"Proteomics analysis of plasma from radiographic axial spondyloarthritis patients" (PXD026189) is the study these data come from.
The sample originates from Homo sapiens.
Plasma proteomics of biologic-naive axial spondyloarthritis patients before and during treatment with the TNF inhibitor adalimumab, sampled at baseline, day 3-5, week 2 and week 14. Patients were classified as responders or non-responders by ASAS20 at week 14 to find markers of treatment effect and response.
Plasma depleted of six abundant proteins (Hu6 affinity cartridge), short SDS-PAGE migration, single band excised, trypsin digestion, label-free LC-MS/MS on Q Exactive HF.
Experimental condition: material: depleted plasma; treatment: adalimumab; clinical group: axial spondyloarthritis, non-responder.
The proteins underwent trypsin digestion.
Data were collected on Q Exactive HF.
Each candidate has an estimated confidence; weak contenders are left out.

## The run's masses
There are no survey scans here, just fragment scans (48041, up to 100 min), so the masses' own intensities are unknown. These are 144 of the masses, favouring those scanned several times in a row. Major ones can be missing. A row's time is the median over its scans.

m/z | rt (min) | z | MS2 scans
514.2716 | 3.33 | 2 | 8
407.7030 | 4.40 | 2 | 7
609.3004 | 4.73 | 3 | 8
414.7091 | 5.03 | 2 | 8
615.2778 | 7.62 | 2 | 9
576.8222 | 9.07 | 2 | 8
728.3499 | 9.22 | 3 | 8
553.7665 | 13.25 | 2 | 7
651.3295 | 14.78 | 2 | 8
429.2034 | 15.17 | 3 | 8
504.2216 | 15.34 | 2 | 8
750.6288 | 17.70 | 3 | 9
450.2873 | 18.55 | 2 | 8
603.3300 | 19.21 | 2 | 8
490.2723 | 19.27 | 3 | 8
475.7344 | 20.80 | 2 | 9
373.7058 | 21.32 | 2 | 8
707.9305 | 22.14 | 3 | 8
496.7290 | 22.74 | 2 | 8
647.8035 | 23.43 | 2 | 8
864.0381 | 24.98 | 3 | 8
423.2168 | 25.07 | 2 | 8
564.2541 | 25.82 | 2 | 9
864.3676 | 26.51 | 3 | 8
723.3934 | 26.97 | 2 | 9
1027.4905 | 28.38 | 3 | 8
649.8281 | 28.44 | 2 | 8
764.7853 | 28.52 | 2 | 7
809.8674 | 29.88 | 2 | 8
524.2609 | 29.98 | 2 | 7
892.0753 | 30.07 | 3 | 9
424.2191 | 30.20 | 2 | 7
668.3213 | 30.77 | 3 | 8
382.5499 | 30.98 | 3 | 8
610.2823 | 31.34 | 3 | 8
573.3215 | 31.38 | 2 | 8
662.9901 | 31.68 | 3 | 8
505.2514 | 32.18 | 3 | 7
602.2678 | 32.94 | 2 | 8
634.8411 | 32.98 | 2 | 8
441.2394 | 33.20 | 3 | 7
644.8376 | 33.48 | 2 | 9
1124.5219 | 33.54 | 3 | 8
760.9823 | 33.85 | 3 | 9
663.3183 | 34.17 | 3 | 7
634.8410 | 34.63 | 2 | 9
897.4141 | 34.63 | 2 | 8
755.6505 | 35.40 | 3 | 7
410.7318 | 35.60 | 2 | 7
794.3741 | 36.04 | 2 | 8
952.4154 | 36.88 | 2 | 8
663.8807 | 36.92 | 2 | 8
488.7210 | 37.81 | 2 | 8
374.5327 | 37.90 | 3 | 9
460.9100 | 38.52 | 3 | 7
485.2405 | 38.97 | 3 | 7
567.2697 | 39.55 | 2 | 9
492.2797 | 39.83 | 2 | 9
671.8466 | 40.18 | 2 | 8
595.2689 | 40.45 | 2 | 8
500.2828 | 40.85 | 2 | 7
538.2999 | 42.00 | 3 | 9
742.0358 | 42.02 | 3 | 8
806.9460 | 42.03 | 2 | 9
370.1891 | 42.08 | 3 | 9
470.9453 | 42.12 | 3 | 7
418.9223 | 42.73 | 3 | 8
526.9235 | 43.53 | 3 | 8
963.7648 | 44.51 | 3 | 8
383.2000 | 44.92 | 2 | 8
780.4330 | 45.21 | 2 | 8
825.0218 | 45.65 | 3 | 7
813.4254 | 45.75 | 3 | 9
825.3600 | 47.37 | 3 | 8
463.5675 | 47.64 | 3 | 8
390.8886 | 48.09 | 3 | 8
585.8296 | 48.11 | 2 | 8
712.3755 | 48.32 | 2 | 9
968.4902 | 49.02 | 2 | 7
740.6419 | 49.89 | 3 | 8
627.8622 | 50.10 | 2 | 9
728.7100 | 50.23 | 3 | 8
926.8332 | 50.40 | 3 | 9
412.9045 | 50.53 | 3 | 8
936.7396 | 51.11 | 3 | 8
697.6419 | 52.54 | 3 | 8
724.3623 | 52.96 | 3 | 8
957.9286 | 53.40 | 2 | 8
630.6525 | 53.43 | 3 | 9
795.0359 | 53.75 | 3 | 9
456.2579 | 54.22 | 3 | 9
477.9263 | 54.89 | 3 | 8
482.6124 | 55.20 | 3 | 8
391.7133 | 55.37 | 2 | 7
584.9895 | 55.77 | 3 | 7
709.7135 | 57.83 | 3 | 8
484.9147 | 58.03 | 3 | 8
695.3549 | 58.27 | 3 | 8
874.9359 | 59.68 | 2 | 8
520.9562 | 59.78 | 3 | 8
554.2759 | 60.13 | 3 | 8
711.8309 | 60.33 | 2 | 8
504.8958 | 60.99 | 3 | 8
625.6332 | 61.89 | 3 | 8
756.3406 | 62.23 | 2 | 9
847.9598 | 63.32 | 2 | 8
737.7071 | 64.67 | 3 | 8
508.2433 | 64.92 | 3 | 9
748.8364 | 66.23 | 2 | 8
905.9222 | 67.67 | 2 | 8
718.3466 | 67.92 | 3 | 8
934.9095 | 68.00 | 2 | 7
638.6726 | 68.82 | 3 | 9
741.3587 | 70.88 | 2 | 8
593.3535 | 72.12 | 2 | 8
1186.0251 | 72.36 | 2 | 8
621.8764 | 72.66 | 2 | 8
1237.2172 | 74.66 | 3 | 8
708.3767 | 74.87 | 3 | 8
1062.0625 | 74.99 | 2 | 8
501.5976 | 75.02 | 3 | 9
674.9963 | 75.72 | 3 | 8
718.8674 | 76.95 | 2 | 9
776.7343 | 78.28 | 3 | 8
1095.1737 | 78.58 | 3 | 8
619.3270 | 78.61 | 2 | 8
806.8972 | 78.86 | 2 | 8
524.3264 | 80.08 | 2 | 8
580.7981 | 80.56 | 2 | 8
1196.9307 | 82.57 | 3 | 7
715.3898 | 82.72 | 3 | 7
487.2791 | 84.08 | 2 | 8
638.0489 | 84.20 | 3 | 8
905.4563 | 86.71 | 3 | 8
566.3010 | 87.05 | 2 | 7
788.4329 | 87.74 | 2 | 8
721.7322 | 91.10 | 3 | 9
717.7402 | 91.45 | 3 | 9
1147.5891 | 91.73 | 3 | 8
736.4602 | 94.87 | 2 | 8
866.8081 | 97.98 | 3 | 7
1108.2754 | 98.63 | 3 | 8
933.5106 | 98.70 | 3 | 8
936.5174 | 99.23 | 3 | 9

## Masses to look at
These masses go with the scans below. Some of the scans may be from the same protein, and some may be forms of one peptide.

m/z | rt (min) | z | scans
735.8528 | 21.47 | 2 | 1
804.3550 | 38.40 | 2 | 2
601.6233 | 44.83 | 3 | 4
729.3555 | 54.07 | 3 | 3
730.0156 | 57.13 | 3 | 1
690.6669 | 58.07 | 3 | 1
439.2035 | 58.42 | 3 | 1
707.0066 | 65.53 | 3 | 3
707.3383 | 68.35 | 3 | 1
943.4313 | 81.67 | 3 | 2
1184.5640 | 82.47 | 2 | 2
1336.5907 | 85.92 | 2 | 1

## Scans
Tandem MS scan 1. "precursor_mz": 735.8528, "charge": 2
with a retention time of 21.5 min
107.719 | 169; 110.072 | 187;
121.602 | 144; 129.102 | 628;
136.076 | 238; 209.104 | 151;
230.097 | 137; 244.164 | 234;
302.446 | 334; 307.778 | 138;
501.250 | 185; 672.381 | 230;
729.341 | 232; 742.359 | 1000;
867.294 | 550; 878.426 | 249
Peaks accounted for: [(244.164, "y2 +PK"), (501.250, "y4 +PC[+57.0215]"), (729.341, "y6 +PM"), (742.359, "b6"), (129.102, "y1-H2O"), (110.072, "imm. H"), (136.076, "imm. Y")]
Sequences that fit:
1. LRYHGDPMPC[+57.0215]PK (prob. 0.90)
Protein: Complement C1s subcomponent (C1S, P09871)

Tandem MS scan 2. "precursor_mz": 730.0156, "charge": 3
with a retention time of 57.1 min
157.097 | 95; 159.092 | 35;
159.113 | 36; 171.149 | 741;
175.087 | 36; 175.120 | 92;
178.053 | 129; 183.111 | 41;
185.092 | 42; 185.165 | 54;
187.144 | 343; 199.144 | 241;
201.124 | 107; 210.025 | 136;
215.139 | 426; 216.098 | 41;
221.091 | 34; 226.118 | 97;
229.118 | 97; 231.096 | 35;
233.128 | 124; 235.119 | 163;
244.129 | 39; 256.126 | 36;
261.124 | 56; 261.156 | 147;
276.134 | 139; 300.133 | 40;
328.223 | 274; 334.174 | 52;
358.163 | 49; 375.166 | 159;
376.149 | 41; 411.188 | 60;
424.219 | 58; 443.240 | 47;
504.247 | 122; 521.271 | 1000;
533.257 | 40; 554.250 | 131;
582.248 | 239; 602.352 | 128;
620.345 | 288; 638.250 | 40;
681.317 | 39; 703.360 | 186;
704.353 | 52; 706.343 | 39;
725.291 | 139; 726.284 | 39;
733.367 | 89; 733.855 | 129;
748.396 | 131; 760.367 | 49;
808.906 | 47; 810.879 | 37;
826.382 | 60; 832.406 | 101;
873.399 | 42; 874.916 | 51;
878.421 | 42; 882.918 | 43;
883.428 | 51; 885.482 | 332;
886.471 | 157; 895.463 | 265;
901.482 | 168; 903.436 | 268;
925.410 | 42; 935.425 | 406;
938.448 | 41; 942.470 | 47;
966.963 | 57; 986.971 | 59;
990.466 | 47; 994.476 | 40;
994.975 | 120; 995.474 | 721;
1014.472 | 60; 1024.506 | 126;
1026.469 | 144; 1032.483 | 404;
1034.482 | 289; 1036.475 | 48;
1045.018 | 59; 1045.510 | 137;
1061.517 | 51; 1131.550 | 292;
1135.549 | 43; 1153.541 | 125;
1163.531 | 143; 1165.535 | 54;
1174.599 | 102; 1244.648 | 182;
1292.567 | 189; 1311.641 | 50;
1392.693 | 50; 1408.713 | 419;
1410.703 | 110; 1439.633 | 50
Peaks accounted for: [(261.156, "y2 +NK"), (424.219, "y3 +Y"), (521.271, "y4 +P"), (620.345, "y5 +V"), (748.396, "y6 +Q"), (895.463, "y7 +F"), (1024.506, "y8 +E"), (1153.541, "y9 +E"), (638.250, "b6"), (725.291, "b7 +S"), (935.425, "b9 +PI"), (1034.482, "b10 +V"), (1163.531, "b11 +E"), (1292.567, "b12 +E"), (1439.633, "b13 +F"), (244.129, "y2-NH3"), (504.247, "y4-NH3"), (1135.549, "y9-H2O"), (873.399, "b16-H2O++"), (375.166, "int. PYN")]
Sequences that fit:
1. SSN[+0.9840]NPHSPIVEEFQVPYNK with an M+1 precursor (prob. 0.90)
Protein: Complement C1s subcomponent (C1S, P09871)

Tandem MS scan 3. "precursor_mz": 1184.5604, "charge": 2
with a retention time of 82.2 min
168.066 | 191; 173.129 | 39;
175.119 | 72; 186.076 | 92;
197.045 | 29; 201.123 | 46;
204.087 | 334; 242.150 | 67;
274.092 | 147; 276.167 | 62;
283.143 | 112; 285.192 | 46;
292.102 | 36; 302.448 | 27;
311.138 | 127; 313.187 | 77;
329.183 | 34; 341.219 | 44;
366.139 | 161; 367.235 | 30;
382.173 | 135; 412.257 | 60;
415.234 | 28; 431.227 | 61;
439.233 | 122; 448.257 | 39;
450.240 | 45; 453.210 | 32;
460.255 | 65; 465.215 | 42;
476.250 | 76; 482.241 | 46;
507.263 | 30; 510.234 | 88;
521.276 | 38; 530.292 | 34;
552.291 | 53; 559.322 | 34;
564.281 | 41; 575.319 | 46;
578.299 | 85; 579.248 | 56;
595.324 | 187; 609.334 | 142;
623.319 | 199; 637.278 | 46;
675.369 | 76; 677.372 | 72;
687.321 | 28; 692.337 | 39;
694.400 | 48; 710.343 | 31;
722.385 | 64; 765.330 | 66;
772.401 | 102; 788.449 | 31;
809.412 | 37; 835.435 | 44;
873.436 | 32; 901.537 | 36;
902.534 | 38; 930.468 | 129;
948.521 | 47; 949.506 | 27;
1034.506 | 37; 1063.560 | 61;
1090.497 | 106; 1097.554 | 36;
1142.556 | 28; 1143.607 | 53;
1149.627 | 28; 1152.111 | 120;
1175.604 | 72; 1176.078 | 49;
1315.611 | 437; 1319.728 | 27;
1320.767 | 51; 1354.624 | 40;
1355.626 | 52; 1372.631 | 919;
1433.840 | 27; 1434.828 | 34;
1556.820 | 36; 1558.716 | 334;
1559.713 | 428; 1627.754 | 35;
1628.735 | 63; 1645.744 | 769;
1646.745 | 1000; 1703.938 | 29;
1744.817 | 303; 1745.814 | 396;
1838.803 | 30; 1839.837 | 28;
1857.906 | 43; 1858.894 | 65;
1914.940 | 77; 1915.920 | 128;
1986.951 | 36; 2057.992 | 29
Peaks accounted for: [(175.119, "y1 +R"), (276.167, "y2 +T"), (439.233, "y3 +Y"), (609.334, "y5 +GL"), (772.401, "y6 +Y"), (873.436, "y7 +T"), (930.468, "y8 +G"), (1090.497, "y9 +C[+57.0215]"), (1315.611, "y11 +PQ"), (1372.631, "y12 +G"), (1558.716, "y13 +W"), (1645.744, "y14 +S"), (1744.817, "y15 +V"), (1857.906, "y16 +L"), (1914.940, "y17 +G"), (311.138, "b2 +FY"), (382.173, "b3 +A"), (453.210, "b4 +A"), (510.234, "b5 +G"), (623.319, "b6 +L"), (722.385, "b7 +V"), (809.412, "b8 +S"), (1354.624, "y12-H2O"), (1355.626, "y12-NH3"), (1627.754, "y14-H2O"), (1628.735, "y14-NH3"), (1034.506, "b10-H2O"), (283.143, "a2"), (482.241, "a5"), (595.324, "a6"), (242.150, "int. AGL"), (313.187, "int. AAGL"), (341.219, "int. AGLV"), (1559.713, "y13 isotope"), (1646.745, "y14 isotope"), (1745.814, "y15 isotope")]
Sequences that fit:
1. FYAAGLVSWGPQC[+57.0215]GTYGLYTR with an M+1 precursor (prob. 0.90)
Protein: Complement C1s subcomponent (C1S, P09871)

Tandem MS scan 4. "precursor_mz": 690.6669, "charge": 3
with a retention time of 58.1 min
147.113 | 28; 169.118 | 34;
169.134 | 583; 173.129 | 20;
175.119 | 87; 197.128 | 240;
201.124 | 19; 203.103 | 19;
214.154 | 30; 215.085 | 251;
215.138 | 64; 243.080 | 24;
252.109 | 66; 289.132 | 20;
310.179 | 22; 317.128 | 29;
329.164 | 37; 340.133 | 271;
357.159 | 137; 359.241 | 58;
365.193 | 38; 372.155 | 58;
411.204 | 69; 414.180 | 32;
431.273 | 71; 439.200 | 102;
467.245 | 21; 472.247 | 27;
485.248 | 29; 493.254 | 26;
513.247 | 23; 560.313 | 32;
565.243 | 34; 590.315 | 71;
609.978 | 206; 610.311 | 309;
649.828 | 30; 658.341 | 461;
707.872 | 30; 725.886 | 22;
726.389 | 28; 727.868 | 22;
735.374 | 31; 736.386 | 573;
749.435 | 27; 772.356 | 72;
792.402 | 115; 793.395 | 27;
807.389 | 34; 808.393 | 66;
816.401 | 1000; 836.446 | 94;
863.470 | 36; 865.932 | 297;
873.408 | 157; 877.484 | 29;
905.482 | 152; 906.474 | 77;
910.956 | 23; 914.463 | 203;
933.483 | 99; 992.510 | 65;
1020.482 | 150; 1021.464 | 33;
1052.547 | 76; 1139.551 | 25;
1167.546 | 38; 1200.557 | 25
Peaks accounted for: [(175.119, "y1 +R"), (431.273, "y3 +KQ"), (560.313, "y4 +E"), (933.483, "y7 +PFE"), (467.245, "y7++"), (658.341, "y10++ +PRE"), (707.872, "y11++ +V"), (736.386, "y12++ +G"), (816.401, "y13++ +C[+57.0215]"), (865.932, "y14++ +V"), (914.463, "y15++ +P"), (609.978, "y15+++"), (243.080, "b2 +C[+39.9949]V"), (340.133, "b3 +P"), (439.200, "b4 +V"), (649.828, "y10-NH3++"), (727.868, "y12-NH3++"), (807.389, "y13-H2O++"), (215.085, "a2"), (411.204, "a4"), (169.134, "int. VP-CO"), (197.128, "int. VP"), (317.128, "int. VC[+57.0215]G"), (357.159, "int. PVC[+57.0215]"), (414.180, "int. PVC[+57.0215]G"), (513.247, "int. PVC[+57.0215]GV"), (610.311, "y15+++ isotope")]
Sequences that fit:
1. C[+39.9949]VPVC[+57.0215]GVPREPFEEKQR (prob. 0.75)
Protein: Complement C1s subcomponent (C1S, P09871), if the peptide is right

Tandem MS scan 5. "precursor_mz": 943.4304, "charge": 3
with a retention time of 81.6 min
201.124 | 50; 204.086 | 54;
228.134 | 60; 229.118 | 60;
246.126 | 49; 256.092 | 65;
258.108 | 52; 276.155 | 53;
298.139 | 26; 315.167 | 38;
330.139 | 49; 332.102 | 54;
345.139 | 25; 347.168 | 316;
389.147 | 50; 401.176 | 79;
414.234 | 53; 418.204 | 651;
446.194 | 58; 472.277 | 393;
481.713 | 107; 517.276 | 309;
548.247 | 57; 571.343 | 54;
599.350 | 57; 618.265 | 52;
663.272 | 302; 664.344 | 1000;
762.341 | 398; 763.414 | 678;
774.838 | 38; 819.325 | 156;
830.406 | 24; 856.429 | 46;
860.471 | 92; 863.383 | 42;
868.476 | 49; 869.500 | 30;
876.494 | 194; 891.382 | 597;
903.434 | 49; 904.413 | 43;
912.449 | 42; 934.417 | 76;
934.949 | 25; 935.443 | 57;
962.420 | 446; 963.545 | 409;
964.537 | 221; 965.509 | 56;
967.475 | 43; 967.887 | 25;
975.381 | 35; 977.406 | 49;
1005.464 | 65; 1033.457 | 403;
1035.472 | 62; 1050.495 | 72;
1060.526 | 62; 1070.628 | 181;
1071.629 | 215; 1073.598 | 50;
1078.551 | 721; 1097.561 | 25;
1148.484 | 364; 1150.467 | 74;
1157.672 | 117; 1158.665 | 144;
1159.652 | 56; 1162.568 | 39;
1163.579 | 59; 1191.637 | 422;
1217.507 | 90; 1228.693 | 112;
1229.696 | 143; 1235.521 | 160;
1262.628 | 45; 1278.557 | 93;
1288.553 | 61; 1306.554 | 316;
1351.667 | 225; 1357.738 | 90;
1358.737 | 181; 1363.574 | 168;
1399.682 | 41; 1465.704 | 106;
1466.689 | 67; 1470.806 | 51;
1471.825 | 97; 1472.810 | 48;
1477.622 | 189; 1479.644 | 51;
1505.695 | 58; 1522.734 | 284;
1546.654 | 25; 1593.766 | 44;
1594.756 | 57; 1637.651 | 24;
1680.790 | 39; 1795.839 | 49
Peaks accounted for: [(347.168, "y3 +GDR"), (418.204, "y4 +A"), (517.276, "y5 +V"), (664.344, "y6 +F"), (763.414, "y7 +V"), (876.494, "y8 +L"), (1078.551, "y10 +DS"), (1191.637, "y11 +L"), (1351.667, "y12 +C[+57.0215]"), (1465.704, "y13 +N"), (1522.734, "y14 +G"), (1593.766, "y15 +A"), (1680.790, "y16 +S"), (1795.839, "y17 +D"), (401.176, "b3 +RED"), (548.247, "b4 +F"), (663.272, "b5 +D"), (762.341, "b6 +V"), (891.382, "b7 +E"), (446.194, "b7++"), (962.420, "b8 +A"), (481.713, "b8++"), (1033.457, "b9 +A"), (1148.484, "b10 +D"), (1235.521, "b11 +S"), (618.265, "b11++"), (1306.554, "b12 +A"), (1363.574, "b13 +G"), (1477.622, "b14 +N"), (1637.651, "b15 +C[+57.0215]"), (819.325, "b15++"), (330.139, "y3-NH3"), (1505.695, "y14-NH3"), (1217.507, "b11-H2O"), (1288.553, "b12-H2O"), (967.887, "b18-H2O++"), (863.383, "a7"), (1005.464, "a9"), (1278.557, "a12"), (201.124, "int. SL"), (228.134, "int. VAG"), (229.118, "int. VE"), (258.108, "int. AAD"), (332.102, "int. GNC[+57.0215]"), (345.139, "int. AADS"), (389.147, "int. C[+57.0215]LD"), (1594.756, "y15 isotope")]
Sequences that fit:
1. REDFDVEAADSAGNC[+57.0215]LDSLVFVAGDR (prob. 0.99)
Protein: Complement C1s subcomponent (C1S, P09871)

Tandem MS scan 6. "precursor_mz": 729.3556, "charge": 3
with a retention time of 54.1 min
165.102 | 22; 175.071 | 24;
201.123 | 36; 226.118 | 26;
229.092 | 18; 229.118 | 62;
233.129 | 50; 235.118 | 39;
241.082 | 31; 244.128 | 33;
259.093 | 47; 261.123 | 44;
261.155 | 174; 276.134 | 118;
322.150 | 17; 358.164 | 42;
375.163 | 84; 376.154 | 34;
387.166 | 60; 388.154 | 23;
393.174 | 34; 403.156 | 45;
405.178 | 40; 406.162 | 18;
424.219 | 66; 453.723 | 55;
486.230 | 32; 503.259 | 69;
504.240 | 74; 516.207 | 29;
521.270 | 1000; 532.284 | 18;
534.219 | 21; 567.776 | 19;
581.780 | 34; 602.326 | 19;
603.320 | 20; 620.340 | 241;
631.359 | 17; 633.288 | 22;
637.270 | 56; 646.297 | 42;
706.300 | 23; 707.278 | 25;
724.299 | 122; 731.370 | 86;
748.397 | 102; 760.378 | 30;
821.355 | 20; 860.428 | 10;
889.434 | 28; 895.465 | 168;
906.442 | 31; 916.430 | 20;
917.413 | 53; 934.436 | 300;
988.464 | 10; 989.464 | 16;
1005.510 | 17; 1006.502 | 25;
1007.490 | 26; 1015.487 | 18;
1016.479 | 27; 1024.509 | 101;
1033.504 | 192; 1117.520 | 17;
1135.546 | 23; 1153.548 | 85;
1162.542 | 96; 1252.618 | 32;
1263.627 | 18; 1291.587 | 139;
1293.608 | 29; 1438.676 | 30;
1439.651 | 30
Peaks accounted for: [(261.155, "y2 +NK"), (424.219, "y3 +Y"), (521.270, "y4 +P"), (620.340, "y5 +V"), (748.397, "y6 +Q"), (895.465, "y7 +F"), (1024.509, "y8 +E"), (1153.548, "y9 +E"), (1252.618, "y10 +V"), (1006.502, "y17++"), (175.071, "b2 +SS"), (403.156, "b4 +NN"), (637.270, "b6 +PH"), (724.299, "b7 +S"), (821.355, "b8 +P"), (934.436, "b9 +I"), (1033.504, "b10 +V"), (1162.542, "b11 +E"), (581.780, "b11++"), (1291.587, "b12 +E"), (646.297, "b12++"), (244.128, "y2-NH3"), (503.259, "y4-H2O"), (504.240, "y4-NH3"), (731.370, "y6-NH3"), (1007.490, "y8-NH3"), (1135.546, "y9-H2O"), (707.278, "b7-NH3"), (916.430, "b9-H2O"), (917.413, "b9-NH3"), (1015.487, "b10-H2O"), (1016.479, "b10-NH3"), (375.163, "a4"), (906.442, "a9"), (1005.510, "a10"), (201.123, "int. VE-CO"), (229.092, "int. NN"), (229.118, "int. VE"), (233.129, "int. PY-CO"), (235.118, "int. PH"), (241.082, "int. EE-H2O"), (259.093, "int. EE"), (261.123, "int. PY"), (276.134, "int. FQ"), (322.150, "int. PHS"), (387.166, "int. EFQ-H2O"), (405.178, "int. EFQ"), (406.162, "int. EEF"), (532.284, "int. PHSPI"), (534.219, "int. EEFQ"), (631.359, "int. PHSPIV")]
Sequences that fit:
1. SSNNPHSPIVEEFQVPYNK (prob. 0.99)
Protein: Complement C1s subcomponent (C1S, P09871)

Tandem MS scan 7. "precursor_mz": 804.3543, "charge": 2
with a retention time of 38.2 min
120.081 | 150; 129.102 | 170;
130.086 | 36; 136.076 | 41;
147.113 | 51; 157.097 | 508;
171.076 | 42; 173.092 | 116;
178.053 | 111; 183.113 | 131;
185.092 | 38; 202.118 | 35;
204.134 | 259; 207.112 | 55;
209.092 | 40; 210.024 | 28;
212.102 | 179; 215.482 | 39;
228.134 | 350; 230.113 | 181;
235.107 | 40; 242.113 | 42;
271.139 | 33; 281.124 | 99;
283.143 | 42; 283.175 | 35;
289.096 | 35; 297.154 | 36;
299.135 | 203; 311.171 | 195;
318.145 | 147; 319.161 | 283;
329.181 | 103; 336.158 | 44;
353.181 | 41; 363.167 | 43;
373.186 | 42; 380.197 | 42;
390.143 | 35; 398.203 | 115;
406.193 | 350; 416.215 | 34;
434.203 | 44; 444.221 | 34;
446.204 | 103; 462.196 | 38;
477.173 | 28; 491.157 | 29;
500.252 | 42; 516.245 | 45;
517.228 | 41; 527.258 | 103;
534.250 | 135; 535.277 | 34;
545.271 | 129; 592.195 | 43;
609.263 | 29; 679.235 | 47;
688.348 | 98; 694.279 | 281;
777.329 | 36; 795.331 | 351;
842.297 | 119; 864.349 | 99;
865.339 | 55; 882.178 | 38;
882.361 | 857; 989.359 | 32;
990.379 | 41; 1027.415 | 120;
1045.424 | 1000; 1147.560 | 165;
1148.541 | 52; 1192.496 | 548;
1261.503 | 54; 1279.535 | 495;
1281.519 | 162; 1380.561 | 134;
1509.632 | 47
Peaks accounted for: [(147.113, "y1 +K"), (204.134, "y2 +G"), (319.161, "y3 +N[+0.9840]"), (406.193, "y4 +S"), (534.250, "y5 +Q"), (694.279, "y6 +C[+57.0215]"), (795.331, "y7 +T"), (882.361, "y8 +S"), (1045.424, "y9 +Y"), (1192.496, "y10 +F"), (1279.535, "y11 +S"), (1380.561, "y12 +T"), (157.097, "b2 +VG"), (228.134, "b3 +A"), (329.181, "b4 +T"), (416.215, "b5 +S"), (130.086, "y1-NH3"), (516.245, "y5-H2O"), (517.228, "y5-NH3"), (864.349, "y8-H2O"), (865.339, "y8-NH3"), (1027.415, "y9-H2O"), (1261.503, "y11-H2O"), (311.171, "b4-H2O"), (398.203, "b5-H2O"), (545.271, "b6-H2O"), (129.102, "a2"), (173.092, "int. AT"), (207.112, "int. SF-CO"), (212.102, "int. GAT-H2O"), (230.113, "int. GAT"), (235.107, "int. SF"), (289.096, "int. C[+57.0215]Q"), (318.145, "int. TSF-H2O"), (336.158, "int. TSF"), (390.143, "int. TC[+57.0215]Q"), (477.173, "int. STC[+57.0215]Q"), (491.157, "int. C[+57.0215]QSN[+0.9840]"), (120.081, "imm. F"), (136.076, "imm. Y")]
Sequences that fit:
1. VGATSFYSTC[+57.0215]QSN[+0.9840]GK (prob. 0.99)
Protein: Complement C1s subcomponent (C1S, P09871)

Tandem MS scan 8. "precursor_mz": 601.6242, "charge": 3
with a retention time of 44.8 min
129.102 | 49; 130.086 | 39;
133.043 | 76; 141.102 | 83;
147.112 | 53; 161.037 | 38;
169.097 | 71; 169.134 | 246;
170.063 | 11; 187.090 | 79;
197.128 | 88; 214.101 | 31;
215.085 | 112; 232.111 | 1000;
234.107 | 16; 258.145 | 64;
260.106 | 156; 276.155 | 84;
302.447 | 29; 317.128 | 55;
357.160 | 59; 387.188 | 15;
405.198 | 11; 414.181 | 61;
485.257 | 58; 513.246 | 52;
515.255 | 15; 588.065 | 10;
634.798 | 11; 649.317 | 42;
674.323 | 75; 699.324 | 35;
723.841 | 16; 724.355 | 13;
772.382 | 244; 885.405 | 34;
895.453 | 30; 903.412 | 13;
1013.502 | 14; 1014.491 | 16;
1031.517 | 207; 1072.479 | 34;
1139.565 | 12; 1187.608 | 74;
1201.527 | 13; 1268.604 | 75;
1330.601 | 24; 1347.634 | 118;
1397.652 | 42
Peaks accounted for: [(147.112, "y1 +K"), (276.155, "y2 +E"), (405.198, "y3 +E"), (649.317, "y5 +PF"), (1031.517, "y8 +PRE"), (1187.608, "y10 +GV"), (1347.634, "y11 +C[+57.0215]"), (674.323, "y11++"), (772.382, "y13++ +PV"), (515.255, "y13+++"), (260.106, "b2 +C[+57.0215]V"), (357.160, "b3 +P"), (129.102, "y1-H2O"), (130.086, "y1-NH3"), (258.145, "y2-H2O"), (387.188, "y3-H2O"), (1013.502, "y8-H2O"), (1014.491, "y8-NH3"), (1330.601, "y11-NH3"), (133.043, "a1"), (232.111, "a2"), (169.134, "int. VP-CO"), (197.128, "int. VP"), (317.128, "int. VC[+57.0215]G"), (414.181, "int. PVC[+57.0215]G"), (513.246, "int. PVC[+57.0215]GV")]
Sequences that fit:
1. C[+57.0215]VPVC[+57.0215]GVPREPFEEK (prob. 0.99)
Protein: Complement C1s subcomponent (C1S, P09871)

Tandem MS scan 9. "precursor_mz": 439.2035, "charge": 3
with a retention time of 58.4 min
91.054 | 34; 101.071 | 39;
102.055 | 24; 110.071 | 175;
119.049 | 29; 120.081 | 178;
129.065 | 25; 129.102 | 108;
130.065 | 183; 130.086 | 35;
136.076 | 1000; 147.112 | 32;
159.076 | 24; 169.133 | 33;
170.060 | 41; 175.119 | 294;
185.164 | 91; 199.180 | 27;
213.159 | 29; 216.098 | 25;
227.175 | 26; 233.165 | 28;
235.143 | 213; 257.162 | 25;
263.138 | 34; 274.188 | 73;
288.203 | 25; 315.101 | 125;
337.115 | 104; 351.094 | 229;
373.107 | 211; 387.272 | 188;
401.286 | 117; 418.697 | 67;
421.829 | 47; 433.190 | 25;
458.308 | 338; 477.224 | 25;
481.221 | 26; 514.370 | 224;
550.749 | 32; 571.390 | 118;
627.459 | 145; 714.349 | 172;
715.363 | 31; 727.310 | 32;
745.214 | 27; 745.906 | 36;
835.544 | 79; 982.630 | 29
Peaks accounted for: [(175.119, "y1 +R"), (274.188, "y2 +V"), (387.272, "y3 +L"), (458.308, "y4 +A"), (571.390, "y5 +I"), (477.224, "y8++ +D[+37.9469]ND"), (216.098, "b2 +TN"), (745.214, "b6"), (257.162, "y2-NH3"), (120.081, "imm. F")]
Sequences that fit:
1. TNFDNDIALVR with a calcium ion in place of two protons (+37.947 Da); the site is not settled (prob. 0.90)
Protein: Complement C1s subcomponent (C1S, P09871)

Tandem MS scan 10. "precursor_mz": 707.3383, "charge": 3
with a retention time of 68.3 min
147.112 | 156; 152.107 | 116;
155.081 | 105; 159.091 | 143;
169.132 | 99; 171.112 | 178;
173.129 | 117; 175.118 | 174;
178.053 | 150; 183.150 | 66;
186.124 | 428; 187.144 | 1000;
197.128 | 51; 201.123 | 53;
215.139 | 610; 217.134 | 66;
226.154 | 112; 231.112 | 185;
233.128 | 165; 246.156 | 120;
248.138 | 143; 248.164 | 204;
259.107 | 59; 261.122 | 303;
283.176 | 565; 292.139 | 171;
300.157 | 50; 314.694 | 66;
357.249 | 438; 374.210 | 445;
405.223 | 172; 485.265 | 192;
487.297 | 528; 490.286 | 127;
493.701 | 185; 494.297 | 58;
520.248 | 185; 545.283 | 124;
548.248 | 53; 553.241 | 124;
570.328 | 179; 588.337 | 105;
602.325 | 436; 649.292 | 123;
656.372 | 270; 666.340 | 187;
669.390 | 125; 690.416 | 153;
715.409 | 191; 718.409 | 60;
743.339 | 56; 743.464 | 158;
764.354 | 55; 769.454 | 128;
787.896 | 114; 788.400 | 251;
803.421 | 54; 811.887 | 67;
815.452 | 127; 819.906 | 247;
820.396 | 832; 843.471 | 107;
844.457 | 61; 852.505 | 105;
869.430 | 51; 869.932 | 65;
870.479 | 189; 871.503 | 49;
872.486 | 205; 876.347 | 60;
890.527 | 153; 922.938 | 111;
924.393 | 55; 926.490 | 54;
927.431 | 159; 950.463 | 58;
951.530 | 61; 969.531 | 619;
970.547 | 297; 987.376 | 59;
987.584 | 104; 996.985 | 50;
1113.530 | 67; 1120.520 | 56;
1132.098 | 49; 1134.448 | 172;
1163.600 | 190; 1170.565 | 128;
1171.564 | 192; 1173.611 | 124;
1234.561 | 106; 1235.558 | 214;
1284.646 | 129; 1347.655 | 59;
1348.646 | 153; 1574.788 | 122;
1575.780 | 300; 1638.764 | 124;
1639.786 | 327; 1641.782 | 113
Peaks accounted for: [(147.112, "y1 +K"), (248.164, "y2 +T"), (490.286, "y4 +IE"), (718.409, "y6 +LN[+0.9840]"), (815.452, "y7 +P"), (872.486, "y8 +G"), (969.531, "y9 +P"), (485.265, "y9++"), (1173.611, "y11 +GF"), (764.354, "y14++ +C[+57.0215]GH"), (922.938, "y17++ +GPY"), (951.530, "y9-H2O"), (259.107, "b2-NH3"), (987.376, "b9-NH3"), (493.701, "b9-H2O++"), (1134.448, "b10-NH3"), (248.138, "a2")]
Sequences that fit:
1. QFGPYC[+57.0215]GHGFPGPLN[+0.9840]IETK (prob. 0.98)
Protein: Complement C1s subcomponent (C1S, P09871)

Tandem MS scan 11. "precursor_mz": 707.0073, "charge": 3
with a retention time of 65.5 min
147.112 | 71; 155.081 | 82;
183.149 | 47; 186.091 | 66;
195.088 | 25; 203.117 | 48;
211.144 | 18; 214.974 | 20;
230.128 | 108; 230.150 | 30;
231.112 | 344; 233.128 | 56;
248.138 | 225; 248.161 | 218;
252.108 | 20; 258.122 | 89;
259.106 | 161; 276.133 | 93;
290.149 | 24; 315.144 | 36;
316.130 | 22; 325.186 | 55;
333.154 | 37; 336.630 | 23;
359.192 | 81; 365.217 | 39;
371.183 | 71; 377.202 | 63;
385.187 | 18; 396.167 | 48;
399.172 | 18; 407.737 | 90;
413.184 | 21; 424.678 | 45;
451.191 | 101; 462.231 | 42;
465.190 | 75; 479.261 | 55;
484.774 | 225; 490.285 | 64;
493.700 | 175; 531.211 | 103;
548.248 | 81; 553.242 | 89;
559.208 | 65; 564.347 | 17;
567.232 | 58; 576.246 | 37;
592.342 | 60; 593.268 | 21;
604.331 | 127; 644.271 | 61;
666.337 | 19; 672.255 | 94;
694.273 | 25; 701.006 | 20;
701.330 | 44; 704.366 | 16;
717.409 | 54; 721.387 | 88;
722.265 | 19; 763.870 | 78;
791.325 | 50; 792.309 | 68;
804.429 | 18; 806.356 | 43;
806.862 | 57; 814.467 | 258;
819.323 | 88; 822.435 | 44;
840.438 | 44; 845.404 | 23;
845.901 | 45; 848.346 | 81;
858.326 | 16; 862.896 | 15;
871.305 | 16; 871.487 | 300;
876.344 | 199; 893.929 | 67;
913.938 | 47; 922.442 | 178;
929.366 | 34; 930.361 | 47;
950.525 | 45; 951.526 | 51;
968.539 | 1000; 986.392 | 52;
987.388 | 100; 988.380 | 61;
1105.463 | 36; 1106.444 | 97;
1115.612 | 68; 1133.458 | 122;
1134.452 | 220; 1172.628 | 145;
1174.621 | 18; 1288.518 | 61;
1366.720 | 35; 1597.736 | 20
Compared with scan 10, the neutral mass is about 0.99 Da lighter. Recurring here: scan 10's y1, y2 and y4. Moved by the same mass, divided by the ion's charge: that scan's y6 to 717.409, y7 to 814.467, y8 to 871.487, y9 to 968.539, y9++ to 484.774.
Peaks accounted for: [(147.112, "y1 +K"), (248.161, "y2 +T"), (377.202, "y3 +E"), (490.285, "y4 +I"), (604.331, "y5 +N"), (717.409, "y6 +L"), (814.467, "y7 +P"), (407.737, "y7++"), (871.487, "y8 +G"), (968.539, "y9 +P"), (484.774, "y9++"), (1115.612, "y10 +F"), (1172.628, "y11 +G"), (1366.720, "y13 +GH"), (763.870, "y14++ +C[+57.0215]"), (845.404, "y15++ +Y"), (893.929, "y16++ +P"), (922.442, "y17++ +G"), (276.133, "b2 +QF"), (333.154, "b3 +G"), (593.268, "b5 +PY"), (230.150, "y2-H2O"), (359.192, "y3-H2O"), (950.525, "y9-H2O"), (913.938, "y17-NH3++"), (258.122, "b2-H2O"), (259.106, "b2-NH3"), (315.144, "b3-H2O"), (316.130, "b3-NH3"), (413.184, "b4-NH3"), (792.309, "b7-H2O"), (929.366, "b8-H2O"), (930.361, "b8-NH3"), (465.190, "b8-H2O++"), (986.392, "b9-H2O"), (493.700, "b9-H2O++"), (1133.458, "b10-H2O"), (1134.452, "b10-NH3"), (567.232, "b10-H2O++"), (1288.518, "b12-NH3"), (644.271, "b12-H2O++"), (806.356, "b15-H2O++"), (862.896, "b16-H2O++"), (248.138, "a2"), (701.006, "precursor-H2O+++"), (701.330, "precursor-NH3+++"), (155.081, "int. GP"), (183.149, "int. PL-CO"), (195.088, "int. GH"), (211.144, "int. PL"), (252.108, "int. GHG"), (325.186, "int. PLN"), (365.217, "int. PGPL"), (479.261, "int. PGPLN"), (592.342, "int. PGPLNI"), (672.255, "int. PYC[+57.0215]GHG"), (806.862, "b15-H2O++ isotope"), (845.901, "y15++ isotope"), (951.526, "y9-H2O isotope")]
Sequences that fit:
1. QFGPYC[+57.0215]GHGFPGPLNIETK (prob. 0.99)
Protein: Complement C1s subcomponent (C1S, P09871)

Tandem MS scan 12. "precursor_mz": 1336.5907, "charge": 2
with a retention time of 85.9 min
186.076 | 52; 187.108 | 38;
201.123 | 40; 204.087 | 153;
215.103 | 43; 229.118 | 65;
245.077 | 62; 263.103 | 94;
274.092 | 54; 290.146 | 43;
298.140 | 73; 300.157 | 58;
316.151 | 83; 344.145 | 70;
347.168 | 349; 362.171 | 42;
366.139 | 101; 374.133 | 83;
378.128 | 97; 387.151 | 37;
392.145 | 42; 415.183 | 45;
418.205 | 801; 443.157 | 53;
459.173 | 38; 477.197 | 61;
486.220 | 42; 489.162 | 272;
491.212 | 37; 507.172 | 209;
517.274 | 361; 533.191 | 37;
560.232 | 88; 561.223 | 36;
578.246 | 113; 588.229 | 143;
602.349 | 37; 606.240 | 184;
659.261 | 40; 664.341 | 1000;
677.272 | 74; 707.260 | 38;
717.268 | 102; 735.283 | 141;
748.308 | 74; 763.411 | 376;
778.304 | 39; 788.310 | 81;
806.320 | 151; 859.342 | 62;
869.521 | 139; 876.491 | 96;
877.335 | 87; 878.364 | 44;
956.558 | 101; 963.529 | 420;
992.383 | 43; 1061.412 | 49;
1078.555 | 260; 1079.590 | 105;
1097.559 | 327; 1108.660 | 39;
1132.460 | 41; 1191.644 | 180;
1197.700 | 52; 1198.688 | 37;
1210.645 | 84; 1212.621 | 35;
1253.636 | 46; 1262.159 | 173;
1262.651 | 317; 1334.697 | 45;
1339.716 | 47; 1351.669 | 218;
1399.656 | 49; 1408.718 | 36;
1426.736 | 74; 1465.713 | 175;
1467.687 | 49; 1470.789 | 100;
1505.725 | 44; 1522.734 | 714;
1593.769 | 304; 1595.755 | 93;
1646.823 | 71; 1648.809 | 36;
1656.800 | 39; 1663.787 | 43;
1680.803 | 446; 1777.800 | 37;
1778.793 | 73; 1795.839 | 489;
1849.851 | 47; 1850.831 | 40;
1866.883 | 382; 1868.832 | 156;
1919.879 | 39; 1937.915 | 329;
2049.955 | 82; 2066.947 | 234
Compared with scan 5, the neutral mass is about 156.10 Da lighter. The peaks in common include scan 5's y10, y11, y12, y13, y14, y15, y16 and y17. Moved by the same mass: scan 5's b3 to 245.077 (b2 here), b4 to 392.145 (b3 here), b5 to 507.172 (b4 here), b6 to 606.240 (b5 here), b7 to 735.283 (b6 here).
Peaks accounted for: [(290.146, "y2 +DR"), (347.168, "y3 +G"), (418.205, "y4 +A"), (517.274, "y5 +V"), (664.341, "y6 +F"), (763.411, "y7 +V"), (876.491, "y8 +L"), (963.529, "y9 +S"), (1078.555, "y10 +D"), (1191.644, "y11 +L"), (1351.669, "y12 +C[+57.0215]"), (1465.713, "y13 +N"), (1522.734, "y14 +G"), (1593.769, "y15 +A"), (1680.803, "y16 +S"), (1795.839, "y17 +D"), (1866.883, "y18 +A"), (1937.915, "y19 +A"), (2066.947, "y20 +E"), (245.077, "b2 +ED"), (392.145, "b3 +F"), (507.172, "b4 +D"), (606.240, "b5 +V"), (735.283, "b6 +E"), (806.320, "b7 +A"), (992.383, "b9 +AD"), (1663.787, "y16-NH3"), (1778.793, "y17-NH3"), (1849.851, "y18-NH3"), (1919.879, "y19-H2O"), (374.133, "b3-H2O"), (489.162, "b4-H2O"), (588.229, "b5-H2O"), (717.268, "b6-H2O"), (788.310, "b7-H2O"), (859.342, "b8-H2O"), (1061.412, "b10-H2O"), (578.246, "a5"), (187.108, "int. DV-CO"), (201.123, "int. SL"), (215.103, "int. DV"), (229.118, "int. VE"), (263.103, "int. DF"), (298.140, "int. LDS-H2O"), (300.157, "int. VEA"), (316.151, "int. LDS"), (344.145, "int. DVE"), (362.171, "int. FDV"), (378.128, "int. DFD"), (387.151, "int. EAAD"), (415.183, "int. DVEA"), (477.197, "int. DFDV"), (491.212, "int. FDVE")]
Sequences that fit:
1. EDFDVEAADSAGNC[+57.0215]LDSLVFVAGDR (prob. 0.99)
Protein: Complement C1s subcomponent (C1S, P09871)

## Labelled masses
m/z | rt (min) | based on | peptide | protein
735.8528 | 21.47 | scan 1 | LRYHGDPMPC[+57.0215]PK | C1S
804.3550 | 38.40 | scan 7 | VGATSFYSTC[+57.0215]QSN[+0.9840]GK | C1S
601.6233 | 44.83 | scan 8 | C[+57.0215]VPVC[+57.0215]GVPREPFEEK | C1S
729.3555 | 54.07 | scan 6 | SSNNPHSPIVEEFQVPYNK | C1S
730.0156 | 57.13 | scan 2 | SSN[+0.9840]NPHSPIVEEFQVPYNK with an M+1 precursor | C1S
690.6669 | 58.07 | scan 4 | C[+39.9949]VPVC[+57.0215]GVPREPFEEKQR (uncertain) | C1S, if the peptide is right
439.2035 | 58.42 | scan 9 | TNFDNDIALVR plus a calcium ion in place of two protons (+37.947 Da), site not determined | C1S
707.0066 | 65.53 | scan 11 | QFGPYC[+57.0215]GHGFPGPLNIETK | C1S
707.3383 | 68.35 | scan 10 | QFGPYC[+57.0215]GHGFPGPLN[+0.9840]IETK | C1S
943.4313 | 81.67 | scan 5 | REDFDVEAADSAGNC[+57.0215]LDSLVFVAGDR | C1S
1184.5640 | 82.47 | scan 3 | FYAAGLVSWGPQC[+57.0215]GTYGLYTR with an M+1 precursor | C1S
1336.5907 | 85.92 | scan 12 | EDFDVEAADSAGNC[+57.0215]LDSLVFVAGDR | C1S

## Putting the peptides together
- Scans 1, 2, 3, 5, 6, 7, 8, 9, 10, 11 and 12: 9 peptides of Complement C1s subcomponent (C1S, P09871). These scans cover residues 87-105, 220-264, 285-296, 332-346, 421-435, 524-534 and 647-667 of its 688 residues. Scan 4 may belong here too.